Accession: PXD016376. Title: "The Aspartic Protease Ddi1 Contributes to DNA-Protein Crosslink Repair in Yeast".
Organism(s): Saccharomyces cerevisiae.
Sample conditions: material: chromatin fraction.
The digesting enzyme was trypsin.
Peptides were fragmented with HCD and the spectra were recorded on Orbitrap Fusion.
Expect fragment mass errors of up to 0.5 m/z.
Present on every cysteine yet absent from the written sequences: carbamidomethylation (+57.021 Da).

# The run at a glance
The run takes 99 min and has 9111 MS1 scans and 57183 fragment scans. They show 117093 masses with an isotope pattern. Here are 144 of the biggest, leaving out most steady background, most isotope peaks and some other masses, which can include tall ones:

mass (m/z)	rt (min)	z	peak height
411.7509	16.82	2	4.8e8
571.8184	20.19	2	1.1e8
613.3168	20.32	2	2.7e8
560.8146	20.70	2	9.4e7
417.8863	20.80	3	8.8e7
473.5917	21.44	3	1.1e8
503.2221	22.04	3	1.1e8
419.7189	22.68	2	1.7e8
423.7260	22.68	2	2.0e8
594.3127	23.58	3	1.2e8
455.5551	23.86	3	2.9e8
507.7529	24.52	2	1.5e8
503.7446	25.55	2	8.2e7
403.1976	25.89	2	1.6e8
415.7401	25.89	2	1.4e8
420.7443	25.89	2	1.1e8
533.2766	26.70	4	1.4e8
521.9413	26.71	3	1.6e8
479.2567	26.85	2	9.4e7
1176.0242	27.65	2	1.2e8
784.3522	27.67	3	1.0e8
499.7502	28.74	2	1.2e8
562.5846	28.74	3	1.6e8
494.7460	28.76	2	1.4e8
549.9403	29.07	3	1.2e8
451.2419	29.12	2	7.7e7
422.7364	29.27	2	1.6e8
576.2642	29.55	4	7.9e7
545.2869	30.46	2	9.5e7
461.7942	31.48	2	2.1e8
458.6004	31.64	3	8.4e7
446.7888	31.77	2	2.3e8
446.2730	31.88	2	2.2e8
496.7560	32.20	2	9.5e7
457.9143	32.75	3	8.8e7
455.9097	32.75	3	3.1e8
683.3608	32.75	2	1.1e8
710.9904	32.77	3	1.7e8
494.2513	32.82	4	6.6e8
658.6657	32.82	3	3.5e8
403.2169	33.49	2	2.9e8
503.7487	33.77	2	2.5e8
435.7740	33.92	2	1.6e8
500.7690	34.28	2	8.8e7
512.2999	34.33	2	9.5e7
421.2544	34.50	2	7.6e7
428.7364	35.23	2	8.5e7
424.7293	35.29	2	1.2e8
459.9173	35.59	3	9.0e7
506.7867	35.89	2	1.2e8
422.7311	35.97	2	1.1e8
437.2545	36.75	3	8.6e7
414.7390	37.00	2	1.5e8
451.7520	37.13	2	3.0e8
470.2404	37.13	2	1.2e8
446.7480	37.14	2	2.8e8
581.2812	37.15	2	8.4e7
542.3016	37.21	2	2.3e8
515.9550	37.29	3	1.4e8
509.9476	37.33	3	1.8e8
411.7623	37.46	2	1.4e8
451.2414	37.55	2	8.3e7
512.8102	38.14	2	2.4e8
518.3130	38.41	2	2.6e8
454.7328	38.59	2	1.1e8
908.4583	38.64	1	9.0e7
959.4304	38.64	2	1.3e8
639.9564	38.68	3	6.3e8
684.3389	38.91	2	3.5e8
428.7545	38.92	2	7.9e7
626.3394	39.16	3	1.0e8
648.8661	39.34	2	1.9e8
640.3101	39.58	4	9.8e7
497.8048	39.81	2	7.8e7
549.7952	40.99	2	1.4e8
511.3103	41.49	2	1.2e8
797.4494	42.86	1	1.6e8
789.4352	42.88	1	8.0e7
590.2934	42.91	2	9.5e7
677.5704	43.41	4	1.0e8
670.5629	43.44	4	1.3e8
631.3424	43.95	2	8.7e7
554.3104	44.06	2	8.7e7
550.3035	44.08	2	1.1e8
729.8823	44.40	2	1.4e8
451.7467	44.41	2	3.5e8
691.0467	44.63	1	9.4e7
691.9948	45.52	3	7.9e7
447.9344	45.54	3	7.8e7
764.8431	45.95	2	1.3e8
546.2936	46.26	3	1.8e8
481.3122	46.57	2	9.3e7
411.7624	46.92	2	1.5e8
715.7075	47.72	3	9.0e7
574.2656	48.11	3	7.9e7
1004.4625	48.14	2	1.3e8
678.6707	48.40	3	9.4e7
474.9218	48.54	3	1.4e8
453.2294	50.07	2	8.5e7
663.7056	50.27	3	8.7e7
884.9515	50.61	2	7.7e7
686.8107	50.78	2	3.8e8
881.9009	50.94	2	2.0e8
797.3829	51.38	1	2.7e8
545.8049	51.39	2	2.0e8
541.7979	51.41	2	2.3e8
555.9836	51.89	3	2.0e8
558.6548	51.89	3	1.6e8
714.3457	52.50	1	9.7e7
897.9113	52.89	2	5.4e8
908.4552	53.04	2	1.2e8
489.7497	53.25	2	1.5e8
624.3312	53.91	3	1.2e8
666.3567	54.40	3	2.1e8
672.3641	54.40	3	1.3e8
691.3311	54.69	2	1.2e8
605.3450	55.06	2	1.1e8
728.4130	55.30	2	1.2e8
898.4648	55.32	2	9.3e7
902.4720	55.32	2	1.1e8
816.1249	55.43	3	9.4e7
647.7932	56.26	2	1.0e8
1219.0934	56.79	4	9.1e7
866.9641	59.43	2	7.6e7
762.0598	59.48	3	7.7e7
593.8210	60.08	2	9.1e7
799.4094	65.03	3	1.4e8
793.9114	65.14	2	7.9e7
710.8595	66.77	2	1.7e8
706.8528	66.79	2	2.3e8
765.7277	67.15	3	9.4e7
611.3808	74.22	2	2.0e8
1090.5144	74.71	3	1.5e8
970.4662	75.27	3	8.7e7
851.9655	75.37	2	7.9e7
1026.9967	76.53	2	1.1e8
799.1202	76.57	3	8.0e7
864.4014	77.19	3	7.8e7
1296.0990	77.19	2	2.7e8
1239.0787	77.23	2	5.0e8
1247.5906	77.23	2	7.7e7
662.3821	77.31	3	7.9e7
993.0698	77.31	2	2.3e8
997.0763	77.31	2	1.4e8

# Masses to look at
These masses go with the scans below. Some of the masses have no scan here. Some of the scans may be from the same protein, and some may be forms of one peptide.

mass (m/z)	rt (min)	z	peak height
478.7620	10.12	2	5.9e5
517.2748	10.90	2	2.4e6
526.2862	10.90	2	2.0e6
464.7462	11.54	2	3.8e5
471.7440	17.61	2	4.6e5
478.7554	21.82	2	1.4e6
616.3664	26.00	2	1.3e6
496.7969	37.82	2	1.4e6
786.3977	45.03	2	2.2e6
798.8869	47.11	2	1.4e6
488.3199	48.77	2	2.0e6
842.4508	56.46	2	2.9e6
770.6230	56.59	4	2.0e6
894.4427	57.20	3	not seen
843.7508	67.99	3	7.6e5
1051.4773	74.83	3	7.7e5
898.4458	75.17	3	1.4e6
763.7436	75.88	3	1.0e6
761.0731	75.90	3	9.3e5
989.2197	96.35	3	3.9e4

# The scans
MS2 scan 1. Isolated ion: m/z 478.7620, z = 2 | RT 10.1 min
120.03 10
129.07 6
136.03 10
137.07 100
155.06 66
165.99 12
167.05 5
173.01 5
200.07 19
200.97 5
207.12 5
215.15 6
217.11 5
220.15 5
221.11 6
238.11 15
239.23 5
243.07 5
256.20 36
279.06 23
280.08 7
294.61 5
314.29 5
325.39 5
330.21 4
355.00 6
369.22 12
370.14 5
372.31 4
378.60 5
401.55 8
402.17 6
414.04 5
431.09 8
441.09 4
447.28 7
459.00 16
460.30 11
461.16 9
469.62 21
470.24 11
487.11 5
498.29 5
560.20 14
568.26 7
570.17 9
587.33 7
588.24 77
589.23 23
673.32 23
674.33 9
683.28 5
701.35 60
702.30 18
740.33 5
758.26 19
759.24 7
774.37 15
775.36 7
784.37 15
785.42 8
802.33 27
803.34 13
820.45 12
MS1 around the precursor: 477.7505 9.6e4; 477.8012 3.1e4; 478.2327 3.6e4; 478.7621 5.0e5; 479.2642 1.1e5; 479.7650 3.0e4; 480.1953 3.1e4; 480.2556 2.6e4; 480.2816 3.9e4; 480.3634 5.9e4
Rank 1: R(+10)YEELTK(+8)
Assignment confidence: 0.99
Alternative assignments: none found
Source protein: 6-phosphogluconate dehydrogenase, decarboxylating 2 (GND2, P53319)
Marked peaks:
120.03 10 unknown
129.07 6 unknown
136.03 10 imm. Y
137.07 100 y1-18
155.06 66 y1
165.99 12 unknown
167.05 5 unknown
173.01 5 unknown
200.07 19 unknown
200.97 5 unknown
207.12 5 unknown
215.15 6 unknown
217.11 5 unknown
220.15 5 unknown
221.11 6 unknown
238.11 15 y2-18
239.23 5 unknown
243.07 5 unknown
256.20 36 y2
279.06 23 unknown
280.08 7 unknown
294.61 5 unknown
314.29 5 y5(2+)
325.39 5 unknown
330.21 4 b2
355.00 6 unknown
369.22 12 y3
370.14 5 unknown
372.31 4 unknown
378.60 5 unknown
401.55 8 unknown
402.17 6 unknown
414.04 5 unknown
431.09 8 unknown
441.09 4 b3-18
447.28 7 unknown
459.00 16 unknown
460.30 11 unknown
461.16 9 unknown
469.62 21 precursor-18(2+)
470.24 11 unknown
487.11 5 unknown
498.29 5 y4
560.20 14 a4
568.26 7 unknown
570.17 9 b4-18
587.33 7 unknown
588.24 77 b4
589.23 23 b4 M+1
673.32 23 a5
674.33 9 unknown
683.28 5 b5-18
701.35 60 b5
702.30 18 b5 M+1
740.33 5 unknown
758.26 19 unknown
759.24 7 unknown
774.37 15 a6
775.36 7 unknown
784.37 15 b6-18
785.42 8 b6-18 M+1
802.33 27 b6
803.34 13 b6 M+1
820.45 12 unknown

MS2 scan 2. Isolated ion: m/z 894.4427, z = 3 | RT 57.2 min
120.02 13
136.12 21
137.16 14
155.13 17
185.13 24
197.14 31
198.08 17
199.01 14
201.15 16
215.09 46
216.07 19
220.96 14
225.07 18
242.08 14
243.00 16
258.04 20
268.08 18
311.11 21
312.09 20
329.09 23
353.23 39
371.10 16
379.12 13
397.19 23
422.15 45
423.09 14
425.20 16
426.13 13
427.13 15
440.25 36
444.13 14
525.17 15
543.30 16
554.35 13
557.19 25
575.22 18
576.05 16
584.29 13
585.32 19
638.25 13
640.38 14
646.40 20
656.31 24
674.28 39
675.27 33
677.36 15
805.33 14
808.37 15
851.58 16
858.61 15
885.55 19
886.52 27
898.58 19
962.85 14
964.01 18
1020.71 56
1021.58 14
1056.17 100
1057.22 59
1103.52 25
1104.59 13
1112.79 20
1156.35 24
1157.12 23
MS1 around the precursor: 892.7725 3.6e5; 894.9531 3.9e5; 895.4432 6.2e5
Rank 1: ELQSLADEYELSHTTIYYQEIK(+8)
Assignment confidence: 0.99
Alternative assignments: none found
Source protein: Alpha-1,3/1,6-mannosyltransferase ALG2 (ALG2, P43636)
Marked peaks:
120.02 13 unknown
136.12 21 imm. Y
137.16 14 unknown
155.13 17 y1
185.13 24 unknown
197.14 31 unknown
198.08 17 unknown
199.01 14 unknown
201.15 16 unknown
215.09 46 a2
216.07 19 unknown
220.96 14 unknown
225.07 18 b2-18
242.08 14 unknown
243.00 16 b2
258.04 20 unknown
268.08 18 y2
311.11 21 unknown
312.09 20 unknown
329.09 23 unknown
353.23 39 b3-18
371.10 16 b3
379.12 13 unknown
397.19 23 y3
422.15 45 unknown
423.09 14 unknown
425.20 16 unknown
426.13 13 unknown
427.13 15 unknown
440.25 36 b4-18
444.13 14 unknown
525.17 15 y4
543.30 16 unknown
554.35 13 b5-17
557.19 25 unknown
575.22 18 unknown
576.05 16 unknown
584.29 13 unknown
585.32 19 unknown
638.25 13 unknown
640.38 14 unknown
646.40 20 b11(2+)
656.31 24 unknown
674.28 39 unknown
675.27 33 unknown
677.36 15 unknown
805.33 14 unknown
808.37 15 unknown
851.58 16 y6 or y21(3+)
858.61 15 unknown
885.55 19 unknown
886.52 27 b8
898.58 19 y14(2+)
962.85 14 y15(2+)
964.01 18 unknown
1020.71 56 y16(2+)
1021.58 14 unknown
1056.17 100 y17(2+)
1057.22 59 unknown
1103.52 25 unknown
1104.59 13 unknown
1112.79 20 y18(2+)
1156.35 24 y19(2+)
1157.12 23 unknown

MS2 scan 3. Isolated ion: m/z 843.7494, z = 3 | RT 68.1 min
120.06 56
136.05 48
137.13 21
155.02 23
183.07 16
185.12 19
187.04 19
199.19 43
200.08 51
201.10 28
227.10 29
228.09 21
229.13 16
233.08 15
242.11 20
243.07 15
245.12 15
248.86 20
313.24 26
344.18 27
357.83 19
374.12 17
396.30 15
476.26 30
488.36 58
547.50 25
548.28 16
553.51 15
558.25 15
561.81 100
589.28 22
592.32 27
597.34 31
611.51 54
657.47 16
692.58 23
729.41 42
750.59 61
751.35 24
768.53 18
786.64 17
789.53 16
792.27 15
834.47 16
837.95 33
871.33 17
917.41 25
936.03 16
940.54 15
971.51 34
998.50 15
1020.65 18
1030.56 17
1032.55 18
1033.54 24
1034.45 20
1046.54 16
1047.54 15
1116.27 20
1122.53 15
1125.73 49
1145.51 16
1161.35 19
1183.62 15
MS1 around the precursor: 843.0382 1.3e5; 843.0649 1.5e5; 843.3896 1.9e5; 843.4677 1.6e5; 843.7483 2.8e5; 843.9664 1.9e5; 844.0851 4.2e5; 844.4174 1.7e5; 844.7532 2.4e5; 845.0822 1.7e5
Rank 1: DAIHDR(+10)EQFVYDLEQALYASK(+8)
Assignment confidence: 0.99
Alternative assignments: none found
Source protein: 6-phosphogluconate dehydrogenase, decarboxylating 2 (GND2, P53319)
Marked peaks:
120.06 56 imm. F
136.05 48 imm. Y
137.13 21 unknown
155.02 23 y1
183.07 16 unknown
185.12 19 unknown
187.04 19 b2
199.19 43 unknown
200.08 51 unknown
201.10 28 unknown
227.10 29 unknown
228.09 21 unknown
229.13 16 unknown
233.08 15 unknown
242.11 20 y2
243.07 15 unknown
245.12 15 unknown
248.86 20 unknown
313.24 26 y3
344.18 27 unknown
357.83 19 unknown
374.12 17 unknown
396.30 15 unknown
476.26 30 y4
488.36 58 b8(2+)
547.50 25 unknown
548.28 16 unknown
553.51 15 unknown
558.25 15 unknown
561.81 100 b9(2+)
589.28 22 y5
592.32 27 unknown
597.34 31 unknown
611.51 54 b10(2+)
657.47 16 unknown
692.58 23 unknown
729.41 42 unknown
750.59 61 b12(2+)
751.35 24 unknown
768.53 18 unknown
786.64 17 unknown
789.53 16 unknown
792.27 15 unknown
834.47 16 unknown
837.95 33 precursor-18(3+)
871.33 17 b14(2+)
917.41 25 y8
936.03 16 unknown
940.54 15 unknown
971.51 34 unknown
998.50 15 unknown
1020.65 18 unknown
1030.56 17 y9
1032.55 18 unknown
1033.54 24 unknown
1034.45 20 unknown
1046.54 16 unknown
1047.54 15 unknown
1116.27 20 unknown
1122.53 15 b9
1125.73 49 unknown
1145.51 16 y10
1161.35 19 unknown
1183.62 15 unknown

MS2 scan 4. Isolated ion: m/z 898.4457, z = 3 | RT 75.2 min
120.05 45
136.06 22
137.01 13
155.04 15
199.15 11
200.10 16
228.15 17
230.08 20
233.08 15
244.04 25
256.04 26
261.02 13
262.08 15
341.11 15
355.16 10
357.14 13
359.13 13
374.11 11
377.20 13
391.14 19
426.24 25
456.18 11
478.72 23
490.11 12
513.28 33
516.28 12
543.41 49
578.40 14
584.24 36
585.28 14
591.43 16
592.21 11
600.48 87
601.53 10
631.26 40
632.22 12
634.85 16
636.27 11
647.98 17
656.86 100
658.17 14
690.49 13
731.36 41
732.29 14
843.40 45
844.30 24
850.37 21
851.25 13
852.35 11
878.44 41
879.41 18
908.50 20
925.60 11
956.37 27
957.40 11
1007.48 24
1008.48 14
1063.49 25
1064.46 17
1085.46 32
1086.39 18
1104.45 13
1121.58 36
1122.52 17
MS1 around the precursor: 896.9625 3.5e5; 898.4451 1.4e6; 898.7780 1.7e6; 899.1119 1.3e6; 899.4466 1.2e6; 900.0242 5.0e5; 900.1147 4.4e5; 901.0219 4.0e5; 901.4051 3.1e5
Rank 1: AYR(+10)DDPDLENLLFNEFFASAVTK(+8)
Assignment confidence: 0.99
Alternative assignments: none found
Source protein: 6-phosphogluconate dehydrogenase, decarboxylating 2 (GND2, P53319)
Marked peaks:
120.05 45 imm. F
136.06 22 imm. Y
137.01 13 unknown
155.04 15 y1
199.15 11 unknown
200.10 16 unknown
228.15 17 unknown
230.08 20 unknown
233.08 15 unknown
244.04 25 unknown
256.04 26 y2
261.02 13 unknown
262.08 15 unknown
341.11 15 unknown
355.16 10 y3
357.14 13 unknown
359.13 13 unknown
374.11 11 unknown
377.20 13 unknown
391.14 19 unknown
426.24 25 y4
456.18 11 unknown
478.72 23 b8(2+)
490.11 12 unknown
513.28 33 y5
516.28 12 b4
543.41 49 b9(2+)
578.40 14 unknown
584.24 36 y6
585.28 14 y6 M+1
591.43 16 unknown
592.21 11 unknown
600.48 87 b10(2+)
601.53 10 unknown
631.26 40 b5
632.22 12 b5 M+1
634.85 16 y11(2+)
636.27 11 unknown
647.98 17 b11-18(2+)
656.86 100 b11(2+)
658.17 14 unknown
690.49 13 unknown
731.36 41 y7
732.29 14 y7 M+1
843.40 45 b7
844.30 24 b7 M+1
850.37 21 unknown
851.25 13 unknown
852.35 11 unknown
878.44 41 y8
879.41 18 y8 M+1
908.50 20 b15(2+)
925.60 11 unknown
956.37 27 b8
957.40 11 b8 M+1
1007.48 24 y9
1008.48 14 y9 M+1
1063.49 25 unknown
1064.46 17 unknown
1085.46 32 b9
1086.39 18 b9 M+1
1104.45 13 unknown
1121.58 36 y10
1122.52 17 y10 M+1

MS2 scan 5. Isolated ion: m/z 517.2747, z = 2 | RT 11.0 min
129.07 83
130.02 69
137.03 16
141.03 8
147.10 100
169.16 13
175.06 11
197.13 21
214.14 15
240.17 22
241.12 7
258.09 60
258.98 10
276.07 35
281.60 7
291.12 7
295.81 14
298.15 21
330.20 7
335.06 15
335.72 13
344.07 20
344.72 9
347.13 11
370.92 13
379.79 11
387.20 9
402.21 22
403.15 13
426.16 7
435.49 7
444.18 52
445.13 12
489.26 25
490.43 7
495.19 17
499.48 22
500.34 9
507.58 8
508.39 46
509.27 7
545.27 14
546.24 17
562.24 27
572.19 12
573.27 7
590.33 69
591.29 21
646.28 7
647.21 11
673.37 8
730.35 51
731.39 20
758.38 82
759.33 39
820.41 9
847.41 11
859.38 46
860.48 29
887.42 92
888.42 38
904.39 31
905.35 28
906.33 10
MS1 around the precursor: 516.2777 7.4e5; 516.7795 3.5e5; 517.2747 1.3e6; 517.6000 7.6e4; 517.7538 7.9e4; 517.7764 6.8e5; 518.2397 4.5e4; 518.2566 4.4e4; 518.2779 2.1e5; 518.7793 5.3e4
Rank 1: GRFQTPAEK
Assignment confidence: 0.99
Alternative assignments: none found
Source protein: Large ribosomal subunit protein uL3 (RPL3, P14126)
Marked peaks:
129.07 83 y1-18
130.02 69 unknown
137.03 16 unknown
141.03 8 unknown
147.10 100 y1
169.16 13 unknown
175.06 11 unknown
197.13 21 b2-17
214.14 15 b2
240.17 22 unknown
241.12 7 unknown
258.09 60 y2-18
258.98 10 unknown
276.07 35 y2
281.60 7 unknown
291.12 7 unknown
295.81 14 b5(2+)
298.15 21 unknown
330.20 7 y3-17
335.06 15 unknown
335.72 13 unknown
344.07 20 b3-17
344.72 9 unknown
347.13 11 y3
370.92 13 unknown
379.79 11 b7(2+)
387.20 9 unknown
402.21 22 unknown
403.15 13 unknown
426.16 7 y4-18
435.49 7 unknown
444.18 52 y4
445.13 12 y4 M+1
489.26 25 b4
490.43 7 b4 M+1
495.19 17 unknown
499.48 22 unknown
500.34 9 unknown
507.58 8 unknown
508.39 46 precursor-18(2+)
509.27 7 unknown
545.27 14 y5
546.24 17 unknown
562.24 27 unknown
572.19 12 b5-18
573.27 7 unknown
590.33 69 b5
591.29 21 b5 M+1
646.28 7 unknown
647.21 11 unknown
673.37 8 y6
730.35 51 unknown
731.39 20 unknown
758.38 82 b7
759.33 39 b7 M+1
820.41 9 y7
847.41 11 unknown
859.38 46 unknown
860.48 29 unknown
887.42 92 b8
888.42 38 b8 M+1
904.39 31 unknown
905.35 28 unknown
906.33 10 unknown

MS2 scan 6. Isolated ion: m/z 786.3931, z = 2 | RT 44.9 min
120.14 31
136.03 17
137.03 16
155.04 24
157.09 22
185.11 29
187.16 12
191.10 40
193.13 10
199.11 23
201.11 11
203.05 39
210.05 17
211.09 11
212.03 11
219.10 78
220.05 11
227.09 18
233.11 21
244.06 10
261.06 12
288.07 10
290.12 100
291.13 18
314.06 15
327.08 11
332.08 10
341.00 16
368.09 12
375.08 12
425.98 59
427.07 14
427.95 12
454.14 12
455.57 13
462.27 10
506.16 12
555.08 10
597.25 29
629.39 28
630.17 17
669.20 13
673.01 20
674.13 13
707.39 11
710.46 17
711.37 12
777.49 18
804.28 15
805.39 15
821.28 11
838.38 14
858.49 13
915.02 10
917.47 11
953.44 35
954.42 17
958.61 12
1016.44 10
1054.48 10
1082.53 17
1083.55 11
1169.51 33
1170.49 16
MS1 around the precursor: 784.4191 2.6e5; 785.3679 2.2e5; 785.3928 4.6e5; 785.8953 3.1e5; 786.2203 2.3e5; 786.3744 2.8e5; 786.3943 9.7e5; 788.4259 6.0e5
Rank 1: AFALSEDQINDNVK(+8)
Assignment confidence: 0.99
Alternative assignments: none found
Source protein: Alpha-1,3/1,6-mannosyltransferase ALG2 (ALG2, P43636)
Marked peaks:
120.14 31 imm. F
136.03 17 unknown
137.03 16 unknown
155.04 24 y1
157.09 22 unknown
185.11 29 unknown
187.16 12 unknown
191.10 40 a2
193.13 10 unknown
199.11 23 unknown
201.11 11 b2-18
203.05 39 unknown
210.05 17 unknown
211.09 11 unknown
212.03 11 unknown
219.10 78 b2
220.05 11 unknown
227.09 18 unknown
233.11 21 unknown
244.06 10 unknown
261.06 12 unknown
288.07 10 unknown
290.12 100 b3
291.13 18 unknown
314.06 15 unknown
327.08 11 unknown
332.08 10 unknown
341.00 16 unknown
368.09 12 y3
375.08 12 unknown
425.98 59 unknown
427.07 14 unknown
427.95 12 unknown
454.14 12 unknown
455.57 13 unknown
462.27 10 a5
506.16 12 unknown
555.08 10 unknown
597.25 29 y5
629.39 28 unknown
630.17 17 unknown
669.20 13 unknown
673.01 20 unknown
674.13 13 unknown
707.39 11 unknown
710.46 17 y6
711.37 12 unknown
777.49 18 precursor-18(2+)
804.28 15 unknown
805.39 15 unknown
821.28 11 unknown
838.38 14 y7
858.49 13 unknown
915.02 10 unknown
917.47 11 unknown
953.44 35 y8
954.42 17 y8 M+1
958.61 12 unknown
1016.44 10 unknown
1054.48 10 unknown
1082.53 17 y9
1083.55 11 y9 M+1
1169.51 33 y10
1170.49 16 y10 M+1

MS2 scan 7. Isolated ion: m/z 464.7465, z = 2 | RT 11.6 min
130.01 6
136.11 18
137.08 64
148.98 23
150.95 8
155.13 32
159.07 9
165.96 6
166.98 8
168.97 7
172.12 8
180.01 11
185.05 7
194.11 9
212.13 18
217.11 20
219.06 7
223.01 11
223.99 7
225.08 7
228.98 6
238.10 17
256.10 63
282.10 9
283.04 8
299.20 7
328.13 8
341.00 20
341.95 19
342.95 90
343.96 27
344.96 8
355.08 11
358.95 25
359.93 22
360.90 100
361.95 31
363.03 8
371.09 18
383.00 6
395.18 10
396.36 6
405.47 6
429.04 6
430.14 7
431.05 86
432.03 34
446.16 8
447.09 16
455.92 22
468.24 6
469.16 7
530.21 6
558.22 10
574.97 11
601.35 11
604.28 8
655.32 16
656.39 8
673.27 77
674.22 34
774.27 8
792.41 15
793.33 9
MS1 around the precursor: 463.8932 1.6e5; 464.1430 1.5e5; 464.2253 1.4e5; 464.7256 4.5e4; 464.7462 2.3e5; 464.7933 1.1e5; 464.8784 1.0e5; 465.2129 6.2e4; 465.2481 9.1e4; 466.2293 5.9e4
Rank 1: R(+10)DLYDTK(+8)
Assignment confidence: 0.99
Alternative assignments: none found
Source protein: Protein IMPACT homolog (YIH1, P25637)
Marked peaks:
130.01 6 unknown
136.11 18 imm. Y
137.08 64 y1-18
148.98 23 unknown
150.95 8 unknown
155.13 32 y1
159.07 9 unknown
165.96 6 unknown
166.98 8 unknown
168.97 7 unknown
172.12 8 unknown
180.01 11 unknown
185.05 7 unknown
194.11 9 unknown
212.13 18 unknown
217.11 20 unknown
219.06 7 unknown
223.01 11 unknown
223.99 7 unknown
225.08 7 unknown
228.98 6 unknown
238.10 17 y2-18
256.10 63 y2
282.10 9 b2
283.04 8 unknown
299.20 7 unknown
328.13 8 unknown
341.00 20 unknown
341.95 19 unknown
342.95 90 unknown
343.96 27 unknown
344.96 8 unknown
355.08 11 unknown
358.95 25 unknown
359.93 22 unknown
360.90 100 unknown
361.95 31 unknown
363.03 8 unknown
371.09 18 y3
383.00 6 unknown
395.18 10 b3
396.36 6 unknown
405.47 6 unknown
429.04 6 unknown
430.14 7 unknown
431.05 86 unknown
432.03 34 unknown
446.16 8 unknown
447.09 16 unknown
455.92 22 precursor-18(2+)
468.24 6 unknown
469.16 7 unknown
530.21 6 a4
558.22 10 b4
574.97 11 unknown
601.35 11 unknown
604.28 8 unknown
655.32 16 b5-18
656.39 8 unknown
673.27 77 b5
674.22 34 b5 M+1
774.27 8 b6
792.41 15 unknown
793.33 9 unknown

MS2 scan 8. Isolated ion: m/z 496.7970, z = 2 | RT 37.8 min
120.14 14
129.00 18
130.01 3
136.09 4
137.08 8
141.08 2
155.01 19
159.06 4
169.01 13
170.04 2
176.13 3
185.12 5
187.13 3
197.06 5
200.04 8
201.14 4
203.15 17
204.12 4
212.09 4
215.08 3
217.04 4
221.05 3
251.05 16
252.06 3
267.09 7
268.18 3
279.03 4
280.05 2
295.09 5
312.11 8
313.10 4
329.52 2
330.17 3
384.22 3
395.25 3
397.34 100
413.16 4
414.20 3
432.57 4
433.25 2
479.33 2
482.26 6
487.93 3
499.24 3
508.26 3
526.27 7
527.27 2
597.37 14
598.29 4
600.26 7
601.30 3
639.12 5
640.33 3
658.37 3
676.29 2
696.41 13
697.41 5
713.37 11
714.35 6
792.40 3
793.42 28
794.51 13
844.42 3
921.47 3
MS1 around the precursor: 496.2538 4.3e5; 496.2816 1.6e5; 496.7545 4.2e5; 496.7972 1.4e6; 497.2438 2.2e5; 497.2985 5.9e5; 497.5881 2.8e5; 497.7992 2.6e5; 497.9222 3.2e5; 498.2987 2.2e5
Rank 1: AGAPVDTLIK(+8)
Assignment confidence: 0.99
Alternative assignments: none found
Source protein: 6-phosphogluconate dehydrogenase, decarboxylating 2 (GND2, P53319)
Marked peaks:
120.14 14 unknown
129.00 18 b2
130.01 3 unknown
136.09 4 unknown
137.08 8 y1-18
141.08 2 unknown
155.01 19 y1
159.06 4 unknown
169.01 13 unknown
170.04 2 unknown
176.13 3 unknown
185.12 5 unknown
187.13 3 unknown
197.06 5 unknown
200.04 8 b3
201.14 4 unknown
203.15 17 unknown
204.12 4 unknown
212.09 4 unknown
215.08 3 unknown
217.04 4 unknown
221.05 3 unknown
251.05 16 y2-17
252.06 3 unknown
267.09 7 unknown
268.18 3 y2
279.03 4 b4-18
280.05 2 unknown
295.09 5 unknown
312.11 8 unknown
313.10 4 unknown
329.52 2 unknown
330.17 3 unknown
384.22 3 unknown
395.25 3 unknown
397.34 100 y7(2+)
413.16 4 unknown
414.20 3 unknown
432.57 4 unknown
433.25 2 unknown
479.33 2 unknown
482.26 6 y4
487.93 3 unknown
499.24 3 unknown
508.26 3 unknown
526.27 7 unknown
527.27 2 unknown
597.37 14 y5
598.29 4 y5 M+1
600.26 7 unknown
601.30 3 unknown
639.12 5 unknown
640.33 3 unknown
658.37 3 unknown
676.29 2 unknown
696.41 13 y6
697.41 5 unknown
713.37 11 unknown
714.35 6 unknown
792.40 3 unknown
793.42 28 y7
794.51 13 y7 M+1
844.42 3 unknown
921.47 3 y9

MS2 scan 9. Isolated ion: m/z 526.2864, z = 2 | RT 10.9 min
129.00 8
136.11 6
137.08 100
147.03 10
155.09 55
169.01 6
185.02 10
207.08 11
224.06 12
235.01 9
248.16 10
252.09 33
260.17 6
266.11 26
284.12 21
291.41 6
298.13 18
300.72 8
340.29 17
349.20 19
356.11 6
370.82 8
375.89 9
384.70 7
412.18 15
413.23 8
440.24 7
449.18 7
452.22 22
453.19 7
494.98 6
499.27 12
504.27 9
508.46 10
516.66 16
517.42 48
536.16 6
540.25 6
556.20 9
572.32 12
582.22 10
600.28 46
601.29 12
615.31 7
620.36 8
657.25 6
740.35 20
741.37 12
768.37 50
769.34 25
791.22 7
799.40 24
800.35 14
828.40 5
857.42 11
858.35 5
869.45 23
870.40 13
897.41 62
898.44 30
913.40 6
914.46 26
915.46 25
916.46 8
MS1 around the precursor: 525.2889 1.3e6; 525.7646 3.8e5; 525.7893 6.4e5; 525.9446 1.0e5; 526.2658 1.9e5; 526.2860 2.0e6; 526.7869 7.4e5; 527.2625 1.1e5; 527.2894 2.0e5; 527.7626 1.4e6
Rank 1: GR(+10)FQTPAEK(+8)
Assignment confidence: 0.99
Alternative assignments: none found
Source protein: Large ribosomal subunit protein uL3 (RPL3, P14126)
Marked peaks:
129.00 8 unknown
136.11 6 unknown
137.08 100 y1-18
147.03 10 unknown
155.09 55 y1
169.01 6 unknown
185.02 10 unknown
207.08 11 b2-17
224.06 12 b2
235.01 9 unknown
248.16 10 unknown
252.09 33 unknown
260.17 6 unknown
266.11 26 y2-18
284.12 21 y2
291.41 6 unknown
298.13 18 unknown
300.72 8 unknown
340.29 17 unknown
349.20 19 b6(2+)
356.11 6 unknown
370.82 8 unknown
375.89 9 unknown
384.70 7 b7(2+)
412.18 15 unknown
413.23 8 unknown
440.24 7 unknown
449.18 7 b8(2+)
452.22 22 y4
453.19 7 y4 M+1
494.98 6 unknown
499.27 12 b4
504.27 9 unknown
508.46 10 unknown
516.66 16 unknown
517.42 48 precursor-18(2+)
536.16 6 y5-17
540.25 6 unknown
556.20 9 unknown
572.32 12 a5
582.22 10 b5-18
600.28 46 b5
601.29 12 b5 M+1
615.31 7 unknown
620.36 8 unknown
657.25 6 unknown
740.35 20 a7
741.37 12 unknown
768.37 50 b7
769.34 25 b7 M+1
791.22 7 unknown
799.40 24 unknown
800.35 14 unknown
828.40 5 y7
857.42 11 unknown
858.35 5 unknown
869.45 23 a8
870.40 13 unknown
897.41 62 b8
898.44 30 b8 M+1
913.40 6 unknown
914.46 26 unknown
915.46 25 unknown
916.46 8 unknown

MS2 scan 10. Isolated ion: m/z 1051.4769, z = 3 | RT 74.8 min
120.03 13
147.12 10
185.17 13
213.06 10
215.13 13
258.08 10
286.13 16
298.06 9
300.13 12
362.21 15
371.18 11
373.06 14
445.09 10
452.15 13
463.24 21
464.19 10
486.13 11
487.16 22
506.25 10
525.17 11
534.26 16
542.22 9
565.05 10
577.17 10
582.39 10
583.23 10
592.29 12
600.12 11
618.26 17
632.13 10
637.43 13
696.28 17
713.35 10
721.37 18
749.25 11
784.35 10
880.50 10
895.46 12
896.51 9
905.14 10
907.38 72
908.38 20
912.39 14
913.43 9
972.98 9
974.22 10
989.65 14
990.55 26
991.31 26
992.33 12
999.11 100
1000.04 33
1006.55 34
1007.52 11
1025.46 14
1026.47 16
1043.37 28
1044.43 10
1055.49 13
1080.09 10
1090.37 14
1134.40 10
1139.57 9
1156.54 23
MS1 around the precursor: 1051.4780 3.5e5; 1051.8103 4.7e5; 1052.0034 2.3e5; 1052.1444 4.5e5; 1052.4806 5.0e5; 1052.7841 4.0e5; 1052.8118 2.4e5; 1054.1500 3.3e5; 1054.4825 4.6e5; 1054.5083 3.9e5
Rank 1: MGPLSNIAQMIPGMSNMMNQVGEEETSQK
Assignment confidence: 0.99
Alternative assignments: none found
Source protein: Signal recognition particle subunit SRP54 (SRP54, P20424)
Marked peaks:
120.03 13 unknown
147.12 10 y1
185.17 13 unknown
213.06 10 unknown
215.13 13 unknown
258.08 10 a3
286.13 16 b3
298.06 9 unknown
300.13 12 unknown
362.21 15 y3
371.18 11 a4
373.06 14 unknown
445.09 10 unknown
452.15 13 unknown
463.24 21 y4
464.19 10 unknown
486.13 11 unknown
487.16 22 unknown
506.25 10 unknown
525.17 11 unknown
534.26 16 unknown
542.22 9 unknown
565.05 10 unknown
577.17 10 unknown
582.39 10 unknown
583.23 10 b6-17
592.29 12 y5
600.12 11 unknown
618.26 17 unknown
632.13 10 unknown
637.43 13 unknown
696.28 17 b7-17
713.35 10 b7
721.37 18 y6
749.25 11 unknown
784.35 10 b8
880.50 10 unknown
895.46 12 b9-17
896.51 9 unknown
905.14 10 unknown
907.38 72 y8
908.38 20 y8 M+1
912.39 14 b9
913.43 9 b9 M+1
972.98 9 unknown
974.22 10 unknown
989.65 14 unknown
990.55 26 unknown
991.31 26 unknown
992.33 12 unknown
999.11 100 y18(2+)
1000.04 33 unknown
1006.55 34 y9
1007.52 11 y9 M+1
1025.46 14 b10-18
1026.47 16 b10-17
1043.37 28 unknown
1044.43 10 unknown
1055.49 13 y19(2+)
1080.09 10 unknown
1090.37 14 unknown
1134.40 10 y10
1139.57 9 b11-17
1156.54 23 b11

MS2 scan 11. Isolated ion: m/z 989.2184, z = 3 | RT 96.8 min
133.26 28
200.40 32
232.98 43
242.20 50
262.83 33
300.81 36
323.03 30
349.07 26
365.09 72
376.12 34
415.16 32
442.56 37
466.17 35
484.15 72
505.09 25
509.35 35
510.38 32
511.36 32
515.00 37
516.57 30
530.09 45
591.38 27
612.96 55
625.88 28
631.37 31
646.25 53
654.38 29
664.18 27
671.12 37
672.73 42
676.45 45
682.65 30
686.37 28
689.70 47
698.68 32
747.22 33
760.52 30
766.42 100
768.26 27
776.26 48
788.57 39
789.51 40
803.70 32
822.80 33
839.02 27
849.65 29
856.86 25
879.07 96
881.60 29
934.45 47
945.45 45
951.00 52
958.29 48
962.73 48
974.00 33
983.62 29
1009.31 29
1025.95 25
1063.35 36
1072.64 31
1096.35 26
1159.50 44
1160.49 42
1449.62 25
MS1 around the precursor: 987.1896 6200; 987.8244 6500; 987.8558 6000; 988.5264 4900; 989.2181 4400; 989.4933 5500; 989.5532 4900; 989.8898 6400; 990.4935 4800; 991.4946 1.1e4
Rank 1: unidentified

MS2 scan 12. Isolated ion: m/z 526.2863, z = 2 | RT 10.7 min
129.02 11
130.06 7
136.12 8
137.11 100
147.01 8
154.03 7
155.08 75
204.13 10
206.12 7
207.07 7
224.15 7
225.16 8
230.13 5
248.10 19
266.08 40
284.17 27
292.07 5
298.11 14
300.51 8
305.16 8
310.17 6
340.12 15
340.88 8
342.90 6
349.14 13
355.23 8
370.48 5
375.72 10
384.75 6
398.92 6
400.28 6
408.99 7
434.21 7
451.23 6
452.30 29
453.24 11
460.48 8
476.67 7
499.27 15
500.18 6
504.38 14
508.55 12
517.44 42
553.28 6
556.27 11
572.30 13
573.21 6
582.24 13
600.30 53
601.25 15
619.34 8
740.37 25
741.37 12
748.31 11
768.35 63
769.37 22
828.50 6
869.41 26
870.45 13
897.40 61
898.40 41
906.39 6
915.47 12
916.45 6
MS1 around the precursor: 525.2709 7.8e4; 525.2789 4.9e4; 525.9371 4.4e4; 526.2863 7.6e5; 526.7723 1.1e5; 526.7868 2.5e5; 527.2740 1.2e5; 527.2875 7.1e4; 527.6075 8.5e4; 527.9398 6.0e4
The same precursor as scan 9 and at about the same time. The peaks in common include scan 9's b5, b6(2+), b7, b8, y1, y2, y4 and y7.
Rank 1: GR(+10)FQTPAEK(+8)
Assignment confidence: 0.99
Alternative assignments: none found
Source protein: Large ribosomal subunit protein uL3 (RPL3, P14126)
Marked peaks:
129.02 11 unknown
130.06 7 unknown
136.12 8 unknown
137.11 100 y1-18
147.01 8 unknown
154.03 7 unknown
155.08 75 y1
204.13 10 unknown
206.12 7 b2-18
207.07 7 unknown
224.15 7 b2
225.16 8 unknown
230.13 5 unknown
248.10 19 unknown
266.08 40 unknown
284.17 27 y2
292.07 5 unknown
298.11 14 unknown
300.51 8 unknown
305.16 8 unknown
310.17 6 unknown
340.12 15 unknown
340.88 8 unknown
342.90 6 unknown
349.14 13 b6(2+)
355.23 8 y3
370.48 5 unknown
375.72 10 unknown
384.75 6 unknown
398.92 6 unknown
400.28 6 unknown
408.99 7 unknown
434.21 7 y4-18
451.23 6 unknown
452.30 29 y4
453.24 11 y4 M+1
460.48 8 unknown
476.67 7 unknown
499.27 15 b4
500.18 6 b4 M+1
504.38 14 unknown
508.55 12 unknown
517.44 42 precursor-18(2+)
553.28 6 y5
556.27 11 unknown
572.30 13 a5
573.21 6 unknown
582.24 13 b5-18
600.30 53 b5
601.25 15 b5 M+1
619.34 8 unknown
740.37 25 a7
741.37 12 unknown
748.31 11 unknown
768.35 63 b7
769.37 22 b7 M+1
828.50 6 y7
869.41 26 a8
870.45 13 unknown
897.40 61 b8
898.40 41 b8 M+1
906.39 6 unknown
915.47 12 unknown
916.45 6 unknown

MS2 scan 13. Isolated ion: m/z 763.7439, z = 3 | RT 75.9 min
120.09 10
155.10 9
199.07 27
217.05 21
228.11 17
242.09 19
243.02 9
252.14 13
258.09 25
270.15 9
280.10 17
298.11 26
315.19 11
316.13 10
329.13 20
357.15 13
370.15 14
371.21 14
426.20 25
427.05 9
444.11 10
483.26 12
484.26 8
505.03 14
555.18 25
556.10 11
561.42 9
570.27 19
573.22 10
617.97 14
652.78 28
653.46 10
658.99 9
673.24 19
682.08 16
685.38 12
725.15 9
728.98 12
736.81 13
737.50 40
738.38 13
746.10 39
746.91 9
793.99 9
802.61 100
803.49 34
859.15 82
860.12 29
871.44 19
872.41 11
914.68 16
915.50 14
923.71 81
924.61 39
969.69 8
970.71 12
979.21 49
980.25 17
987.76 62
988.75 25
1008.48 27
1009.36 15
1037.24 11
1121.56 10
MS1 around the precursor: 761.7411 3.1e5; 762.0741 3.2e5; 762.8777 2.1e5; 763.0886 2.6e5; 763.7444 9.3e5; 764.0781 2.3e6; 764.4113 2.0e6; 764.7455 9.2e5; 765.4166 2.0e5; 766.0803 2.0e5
Rank 1: ESVQEIIQQLIHSVDLQSSK(+8)
Assignment confidence: 0.99
Alternative assignments: none found
Source protein: Phosphatidyl-N-methylethanolamine N-methyltransferase (OPI3, P05375)
Marked peaks:
120.09 10 unknown
155.10 9 y1
199.07 27 b2-18
217.05 21 b2
228.11 17 unknown
242.09 19 y2
243.02 9 unknown
252.14 13 unknown
258.09 25 unknown
270.15 9 unknown
280.10 17 unknown
298.11 26 b3-18
315.19 11 unknown
316.13 10 unknown
329.13 20 y3
357.15 13 unknown
370.15 14 unknown
371.21 14 unknown
426.20 25 b4-18
427.05 9 b4-18 M+1
444.11 10 b4
483.26 12 unknown
484.26 8 unknown
505.03 14 unknown
555.18 25 b5-18
556.10 11 b5-18 M+1
561.42 9 y10(2+)
570.27 19 y5
573.22 10 b5
617.97 14 y11(2+)
652.78 28 unknown
653.46 10 unknown
658.99 9 y17(3+)
673.24 19 unknown
682.08 16 y12(2+)
685.38 12 y6
725.15 9 unknown
728.98 12 unknown
736.81 13 unknown
737.50 40 unknown
738.38 13 unknown
746.10 39 y13(2+)
746.91 9 unknown
793.99 9 unknown
802.61 100 y14(2+)
803.49 34 unknown
859.15 82 y15(2+)
860.12 29 unknown
871.44 19 y8
872.41 11 y8 M+1
914.68 16 unknown
915.50 14 unknown
923.71 81 y16(2+)
924.61 39 unknown
969.69 8 unknown
970.71 12 unknown
979.21 49 unknown
980.25 17 unknown
987.76 62 y17(2+)
988.75 25 unknown
1008.48 27 y9
1009.36 15 y9 M+1
1037.24 11 y18(2+)
1121.56 10 y10

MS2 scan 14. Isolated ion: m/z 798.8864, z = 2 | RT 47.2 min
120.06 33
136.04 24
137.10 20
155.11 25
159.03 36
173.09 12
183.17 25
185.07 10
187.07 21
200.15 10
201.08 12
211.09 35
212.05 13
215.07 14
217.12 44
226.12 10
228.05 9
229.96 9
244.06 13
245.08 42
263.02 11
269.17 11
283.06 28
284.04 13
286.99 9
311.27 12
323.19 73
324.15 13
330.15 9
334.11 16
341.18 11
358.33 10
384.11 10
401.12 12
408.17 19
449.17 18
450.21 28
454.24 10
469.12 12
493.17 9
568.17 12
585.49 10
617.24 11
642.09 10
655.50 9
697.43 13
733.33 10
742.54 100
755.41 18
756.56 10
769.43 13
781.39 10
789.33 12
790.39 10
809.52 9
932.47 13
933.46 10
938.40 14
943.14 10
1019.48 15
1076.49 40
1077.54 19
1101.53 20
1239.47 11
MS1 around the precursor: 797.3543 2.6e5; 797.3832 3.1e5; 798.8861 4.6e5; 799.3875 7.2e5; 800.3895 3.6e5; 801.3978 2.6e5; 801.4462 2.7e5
Rank 1: IPFYGSYTETDPAK(+8)
Assignment confidence: 0.99
Alternative assignments: none found
Source protein: Signal recognition particle subunit SRP54 (SRP54, P20424)
Marked peaks:
120.06 33 imm. F
136.04 24 imm. Y
137.10 20 unknown
155.11 25 y1
159.03 36 unknown
173.09 12 unknown
183.17 25 a2
185.07 10 unknown
187.07 21 unknown
200.15 10 unknown
201.08 12 unknown
211.09 35 b2
212.05 13 unknown
215.07 14 unknown
217.12 44 unknown
226.12 10 y2
228.05 9 unknown
229.96 9 unknown
244.06 13 unknown
245.08 42 unknown
263.02 11 unknown
269.17 11 unknown
283.06 28 unknown
284.04 13 unknown
286.99 9 unknown
311.27 12 unknown
323.19 73 y3
324.15 13 unknown
330.15 9 a3
334.11 16 unknown
341.18 11 unknown
358.33 10 b3
384.11 10 unknown
401.12 12 unknown
408.17 19 unknown
449.17 18 unknown
450.21 28 unknown
454.24 10 unknown
469.12 12 unknown
493.17 9 a4
568.17 12 unknown
585.49 10 unknown
617.24 11 unknown
642.09 10 unknown
655.50 9 unknown
697.43 13 unknown
733.33 10 unknown
742.54 100 y13(2+)
755.41 18 unknown
756.56 10 unknown
769.43 13 y7
781.39 10 unknown
789.33 12 unknown
790.39 10 unknown
809.52 9 unknown
932.47 13 y8
933.46 10 unknown
938.40 14 unknown
943.14 10 unknown
1019.48 15 y9
1076.49 40 y10
1077.54 19 y10 M+1
1101.53 20 unknown
1239.47 11 y11

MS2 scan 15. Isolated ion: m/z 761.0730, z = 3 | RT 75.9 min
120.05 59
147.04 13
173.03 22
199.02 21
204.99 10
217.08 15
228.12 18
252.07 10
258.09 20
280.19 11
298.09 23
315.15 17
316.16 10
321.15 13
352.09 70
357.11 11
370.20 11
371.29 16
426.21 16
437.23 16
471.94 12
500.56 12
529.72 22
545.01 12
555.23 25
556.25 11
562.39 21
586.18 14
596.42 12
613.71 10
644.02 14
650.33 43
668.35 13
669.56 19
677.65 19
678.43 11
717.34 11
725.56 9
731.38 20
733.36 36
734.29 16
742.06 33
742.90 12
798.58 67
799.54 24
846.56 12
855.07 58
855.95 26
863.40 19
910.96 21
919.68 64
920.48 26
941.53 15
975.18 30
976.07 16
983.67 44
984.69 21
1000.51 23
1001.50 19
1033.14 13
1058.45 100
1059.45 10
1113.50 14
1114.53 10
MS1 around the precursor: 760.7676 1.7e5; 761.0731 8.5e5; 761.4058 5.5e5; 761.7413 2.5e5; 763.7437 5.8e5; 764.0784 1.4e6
Relative to scan 13, this peptide measures about 8.01 Da lighter. Recurring here: that scan's b2. Moved by the same mass: scan 13's y1 to 147.04, y3 to 321.15, y5 to 562.39, y8 to 863.40, y9 to 1000.51.
Rank 1: ESVQEIIQQLIHSVDLQSSK
Assignment confidence: 0.99
Alternative assignments: none found
Source protein: Phosphatidyl-N-methylethanolamine N-methyltransferase (OPI3, P05375)
Marked peaks:
120.05 59 unknown
147.04 13 y1
173.03 22 unknown
199.02 21 unknown
204.99 10 unknown
217.08 15 b2
228.12 18 unknown
252.07 10 unknown
258.09 20 unknown
280.19 11 unknown
298.09 23 unknown
315.15 17 unknown
316.16 10 unknown
321.15 13 y3
352.09 70 unknown
357.11 11 unknown
370.20 11 unknown
371.29 16 unknown
426.21 16 b4-18
437.23 16 unknown
471.94 12 unknown
500.56 12 unknown
529.72 22 unknown
545.01 12 unknown
555.23 25 b5-18
556.25 11 b5-18 M+1
562.39 21 y5
586.18 14 unknown
596.42 12 unknown
613.71 10 y16(3+) or y11(2+)
644.02 14 unknown
650.33 43 unknown
668.35 13 b6-18
669.56 19 unknown
677.65 19 unknown
678.43 11 unknown
717.34 11 unknown
725.56 9 unknown
731.38 20 unknown
733.36 36 unknown
734.29 16 unknown
742.06 33 y13(2+)
742.90 12 unknown
798.58 67 y14(2+)
799.54 24 unknown
846.56 12 unknown
855.07 58 y15(2+)
855.95 26 unknown
863.40 19 y8
910.96 21 unknown
919.68 64 y16(2+)
920.48 26 unknown
941.53 15 unknown
975.18 30 unknown
976.07 16 unknown
983.67 44 y17(2+)
984.69 21 unknown
1000.51 23 y9
1001.50 19 y9 M+1
1033.14 13 y18(2+)
1058.45 100 unknown
1059.45 10 unknown
1113.50 14 y10
1114.53 10 y10 M+1

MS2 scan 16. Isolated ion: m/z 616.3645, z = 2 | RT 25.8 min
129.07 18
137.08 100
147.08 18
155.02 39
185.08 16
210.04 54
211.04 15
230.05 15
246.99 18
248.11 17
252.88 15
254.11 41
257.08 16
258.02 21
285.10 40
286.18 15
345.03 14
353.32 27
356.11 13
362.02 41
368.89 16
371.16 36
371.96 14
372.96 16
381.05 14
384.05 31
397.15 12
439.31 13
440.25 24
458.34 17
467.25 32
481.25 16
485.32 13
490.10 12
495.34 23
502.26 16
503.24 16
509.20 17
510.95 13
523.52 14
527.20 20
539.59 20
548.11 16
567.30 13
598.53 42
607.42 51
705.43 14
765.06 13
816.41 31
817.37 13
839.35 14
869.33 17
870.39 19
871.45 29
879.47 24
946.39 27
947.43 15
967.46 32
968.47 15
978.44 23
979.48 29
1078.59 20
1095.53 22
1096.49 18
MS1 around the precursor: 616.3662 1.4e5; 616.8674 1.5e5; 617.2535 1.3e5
Rank 1: K(+8)QEDGSIIVVK(+8)
Assignment confidence: 0.99
Alternative assignments: none found
Source protein: Protein IMPACT homolog (YIH1, P25637)
Marked peaks:
129.07 18 unknown
137.08 100 y1-18
147.08 18 unknown
155.02 39 y1
185.08 16 unknown
210.04 54 unknown
211.04 15 unknown
230.05 15 unknown
246.99 18 unknown
248.11 17 unknown
252.88 15 unknown
254.11 41 y2
257.08 16 unknown
258.02 21 unknown
285.10 40 unknown
286.18 15 unknown
345.03 14 unknown
353.32 27 y3 or y7-18(2+)
356.11 13 unknown
362.02 41 y7(2+)
368.89 16 unknown
371.16 36 unknown
371.96 14 unknown
372.96 16 unknown
381.05 14 unknown
384.05 31 unknown
397.15 12 unknown
439.31 13 unknown
440.25 24 unknown
458.34 17 unknown
467.25 32 unknown
481.25 16 unknown
485.32 13 unknown
490.10 12 unknown
495.34 23 unknown
502.26 16 unknown
503.24 16 unknown
509.20 17 b4
510.95 13 unknown
523.52 14 unknown
527.20 20 unknown
539.59 20 unknown
548.11 16 b5-18 or y10(2+)
567.30 13 unknown
598.53 42 unknown
607.42 51 precursor-18(2+)
705.43 14 y7-18
765.06 13 unknown
816.41 31 unknown
817.37 13 unknown
839.35 14 unknown
869.33 17 unknown
870.39 19 unknown
871.45 29 unknown
879.47 24 b8
946.39 27 unknown
947.43 15 unknown
967.46 32 y9
968.47 15 y9 M+1
978.44 23 b9
979.48 29 unknown
1078.59 20 unknown
1095.53 22 y10
1096.49 18 y10 M+1

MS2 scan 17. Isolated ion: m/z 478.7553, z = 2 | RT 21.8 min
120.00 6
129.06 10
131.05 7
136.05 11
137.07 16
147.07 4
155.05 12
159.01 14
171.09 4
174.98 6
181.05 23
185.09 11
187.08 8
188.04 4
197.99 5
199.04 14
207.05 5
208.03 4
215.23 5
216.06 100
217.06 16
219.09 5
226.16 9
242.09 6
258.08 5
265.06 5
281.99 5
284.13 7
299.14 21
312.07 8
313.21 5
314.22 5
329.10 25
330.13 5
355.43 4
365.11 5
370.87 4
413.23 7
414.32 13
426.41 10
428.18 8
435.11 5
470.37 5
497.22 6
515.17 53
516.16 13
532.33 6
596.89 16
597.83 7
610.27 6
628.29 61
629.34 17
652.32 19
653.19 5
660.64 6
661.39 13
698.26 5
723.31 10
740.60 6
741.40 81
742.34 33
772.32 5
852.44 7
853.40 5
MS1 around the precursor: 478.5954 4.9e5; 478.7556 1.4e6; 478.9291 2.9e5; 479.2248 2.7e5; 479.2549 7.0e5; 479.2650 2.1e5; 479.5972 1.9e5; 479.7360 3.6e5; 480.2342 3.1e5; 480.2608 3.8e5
Rank 1: SQLLSENR(+10)
Assignment confidence: 0.99
Alternative assignments: none found
Source protein: Signal recognition particle subunit SRP54 (SRP54, P20424)
Marked peaks:
120.00 6 unknown
129.06 10 unknown
131.05 7 unknown
136.05 11 unknown
137.07 16 unknown
147.07 4 unknown
155.05 12 unknown
159.01 14 unknown
171.09 4 unknown
174.98 6 unknown
181.05 23 unknown
185.09 11 y1
187.08 8 unknown
188.04 4 unknown
197.99 5 b2-18
199.04 14 b2-17
207.05 5 unknown
208.03 4 unknown
215.23 5 unknown
216.06 100 b2
217.06 16 unknown
219.09 5 unknown
226.16 9 unknown
242.09 6 unknown
258.08 5 y4(2+)
265.06 5 unknown
281.99 5 unknown
284.13 7 unknown
299.14 21 y2
312.07 8 b3-17
313.21 5 unknown
314.22 5 unknown
329.10 25 b3
330.13 5 unknown
355.43 4 unknown
365.11 5 unknown
370.87 4 unknown
413.23 7 unknown
414.32 13 unknown
426.41 10 y7-18(2+)
428.18 8 y3
435.11 5 unknown
470.37 5 unknown
497.22 6 y4-18
515.17 53 y4
516.16 13 y4 M+1
532.33 6 unknown
596.89 16 unknown
597.83 7 unknown
610.27 6 y5-18
628.29 61 y5
629.34 17 y5 M+1
652.32 19 unknown
653.19 5 unknown
660.64 6 unknown
661.39 13 unknown
698.26 5 unknown
723.31 10 y6-18
740.60 6 unknown
741.40 81 y6
742.34 33 y6 M+1
772.32 5 b7
852.44 7 y7-17
853.40 5 y7-17 M+1

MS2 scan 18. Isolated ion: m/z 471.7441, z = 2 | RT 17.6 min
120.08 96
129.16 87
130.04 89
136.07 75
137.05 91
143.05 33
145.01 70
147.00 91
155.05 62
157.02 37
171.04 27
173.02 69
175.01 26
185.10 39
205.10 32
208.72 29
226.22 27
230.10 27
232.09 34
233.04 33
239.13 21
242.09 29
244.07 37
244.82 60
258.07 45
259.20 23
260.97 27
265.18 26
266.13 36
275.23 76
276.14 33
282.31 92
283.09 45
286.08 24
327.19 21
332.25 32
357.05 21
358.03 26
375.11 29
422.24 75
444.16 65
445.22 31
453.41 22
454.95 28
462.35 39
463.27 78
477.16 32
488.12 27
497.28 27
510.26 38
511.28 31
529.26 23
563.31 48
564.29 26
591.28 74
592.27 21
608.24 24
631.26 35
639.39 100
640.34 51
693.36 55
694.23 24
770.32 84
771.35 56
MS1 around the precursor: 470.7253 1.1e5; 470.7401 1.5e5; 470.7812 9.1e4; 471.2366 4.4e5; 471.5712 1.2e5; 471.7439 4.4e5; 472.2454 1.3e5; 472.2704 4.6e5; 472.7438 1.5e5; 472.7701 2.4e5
Rank 1: ATMENIQK(+8)
Assignment confidence: 0.99
Alternative assignments: none found
Source protein: Signal recognition particle subunit SRP54 (SRP54, P20424)
Marked peaks:
120.08 96 unknown
129.16 87 unknown
130.04 89 unknown
136.07 75 unknown
137.05 91 y1-18
143.05 33 unknown
145.01 70 a2
147.00 91 unknown
155.05 62 y1
157.02 37 unknown
171.04 27 unknown
173.02 69 b2
175.01 26 unknown
185.10 39 unknown
205.10 32 unknown
208.72 29 unknown
226.22 27 unknown
230.10 27 unknown
232.09 34 unknown
233.04 33 unknown
239.13 21 unknown
242.09 29 unknown
244.07 37 unknown
244.82 60 unknown
258.07 45 unknown
259.20 23 unknown
260.97 27 unknown
265.18 26 y2-18
266.13 36 unknown
275.23 76 unknown
276.14 33 unknown
282.31 92 unknown
283.09 45 unknown
286.08 24 b3-18
327.19 21 unknown
332.25 32 unknown
357.05 21 unknown
358.03 26 unknown
375.11 29 unknown
422.24 75 unknown
444.16 65 unknown
445.22 31 unknown
453.41 22 unknown
454.95 28 unknown
462.35 39 unknown
463.27 78 unknown
477.16 32 unknown
488.12 27 unknown
497.28 27 unknown
510.26 38 y4
511.28 31 unknown
529.26 23 unknown
563.31 48 unknown
564.29 26 unknown
591.28 74 unknown
592.27 21 unknown
608.24 24 unknown
631.26 35 unknown
639.39 100 y5
640.34 51 y5 M+1
693.36 55 unknown
694.23 24 unknown
770.32 84 y6
771.35 56 unknown

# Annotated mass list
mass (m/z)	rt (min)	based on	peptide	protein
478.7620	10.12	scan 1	R(+10)YEELTK(+8)	GND2
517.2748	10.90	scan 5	GRFQTPAEK	RPL3
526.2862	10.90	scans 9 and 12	GR(+10)FQTPAEK(+8)	RPL3
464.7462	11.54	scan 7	R(+10)DLYDTK(+8)	YIH1
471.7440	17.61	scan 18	ATMENIQK(+8)	SRP54
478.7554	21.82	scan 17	SQLLSENR(+10)	SRP54
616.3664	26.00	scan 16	K(+8)QEDGSIIVVK(+8)	YIH1
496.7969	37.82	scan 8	AGAPVDTLIK(+8)	GND2
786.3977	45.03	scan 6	AFALSEDQINDNVK(+8)	ALG2
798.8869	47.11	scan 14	IPFYGSYTETDPAK(+8)	SRP54
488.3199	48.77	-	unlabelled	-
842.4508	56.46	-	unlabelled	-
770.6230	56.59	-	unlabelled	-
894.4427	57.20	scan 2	ELQSLADEYELSHTTIYYQEIK(+8)	ALG2
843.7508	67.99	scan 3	DAIHDR(+10)EQFVYDLEQALYASK(+8)	GND2
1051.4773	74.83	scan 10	MGPLSNIAQMIPGMSNMMNQVGEEETSQK	SRP54
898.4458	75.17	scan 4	AYR(+10)DDPDLENLLFNEFFASAVTK(+8)	GND2
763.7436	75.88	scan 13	ESVQEIIQQLIHSVDLQSSK(+8)	OPI3
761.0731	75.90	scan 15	ESVQEIIQQLIHSVDLQSSK	OPI3
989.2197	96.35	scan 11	unlabelled	-

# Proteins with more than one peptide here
- Scans 1, 3, 4 and 8: 4 peptides of 6-phosphogluconate dehydrogenase, decarboxylating 2 (GND2, P53319). These scans cover residues 79-88, 114-120, 313-333 and 381-403 of its 492 residues.
- Scans 2 and 6: 2 peptides of Alpha-1,3/1,6-mannosyltransferase ALG2 (ALG2, P43636). These scans cover residues 238-251 and 271-292 of its 503 residues.
- Scans 7 and 16: 2 peptides of Protein IMPACT homolog (YIH1, P25637). These scans cover residues 26-36 and 73-79 of its 258 residues.
- Scans 10, 14, 17 and 18: 4 peptides of Signal recognition particle subunit SRP54 (SRP54, P20424). These scans cover residues 59-66, 165-178, 326-333 and 351-379 of its 541 residues.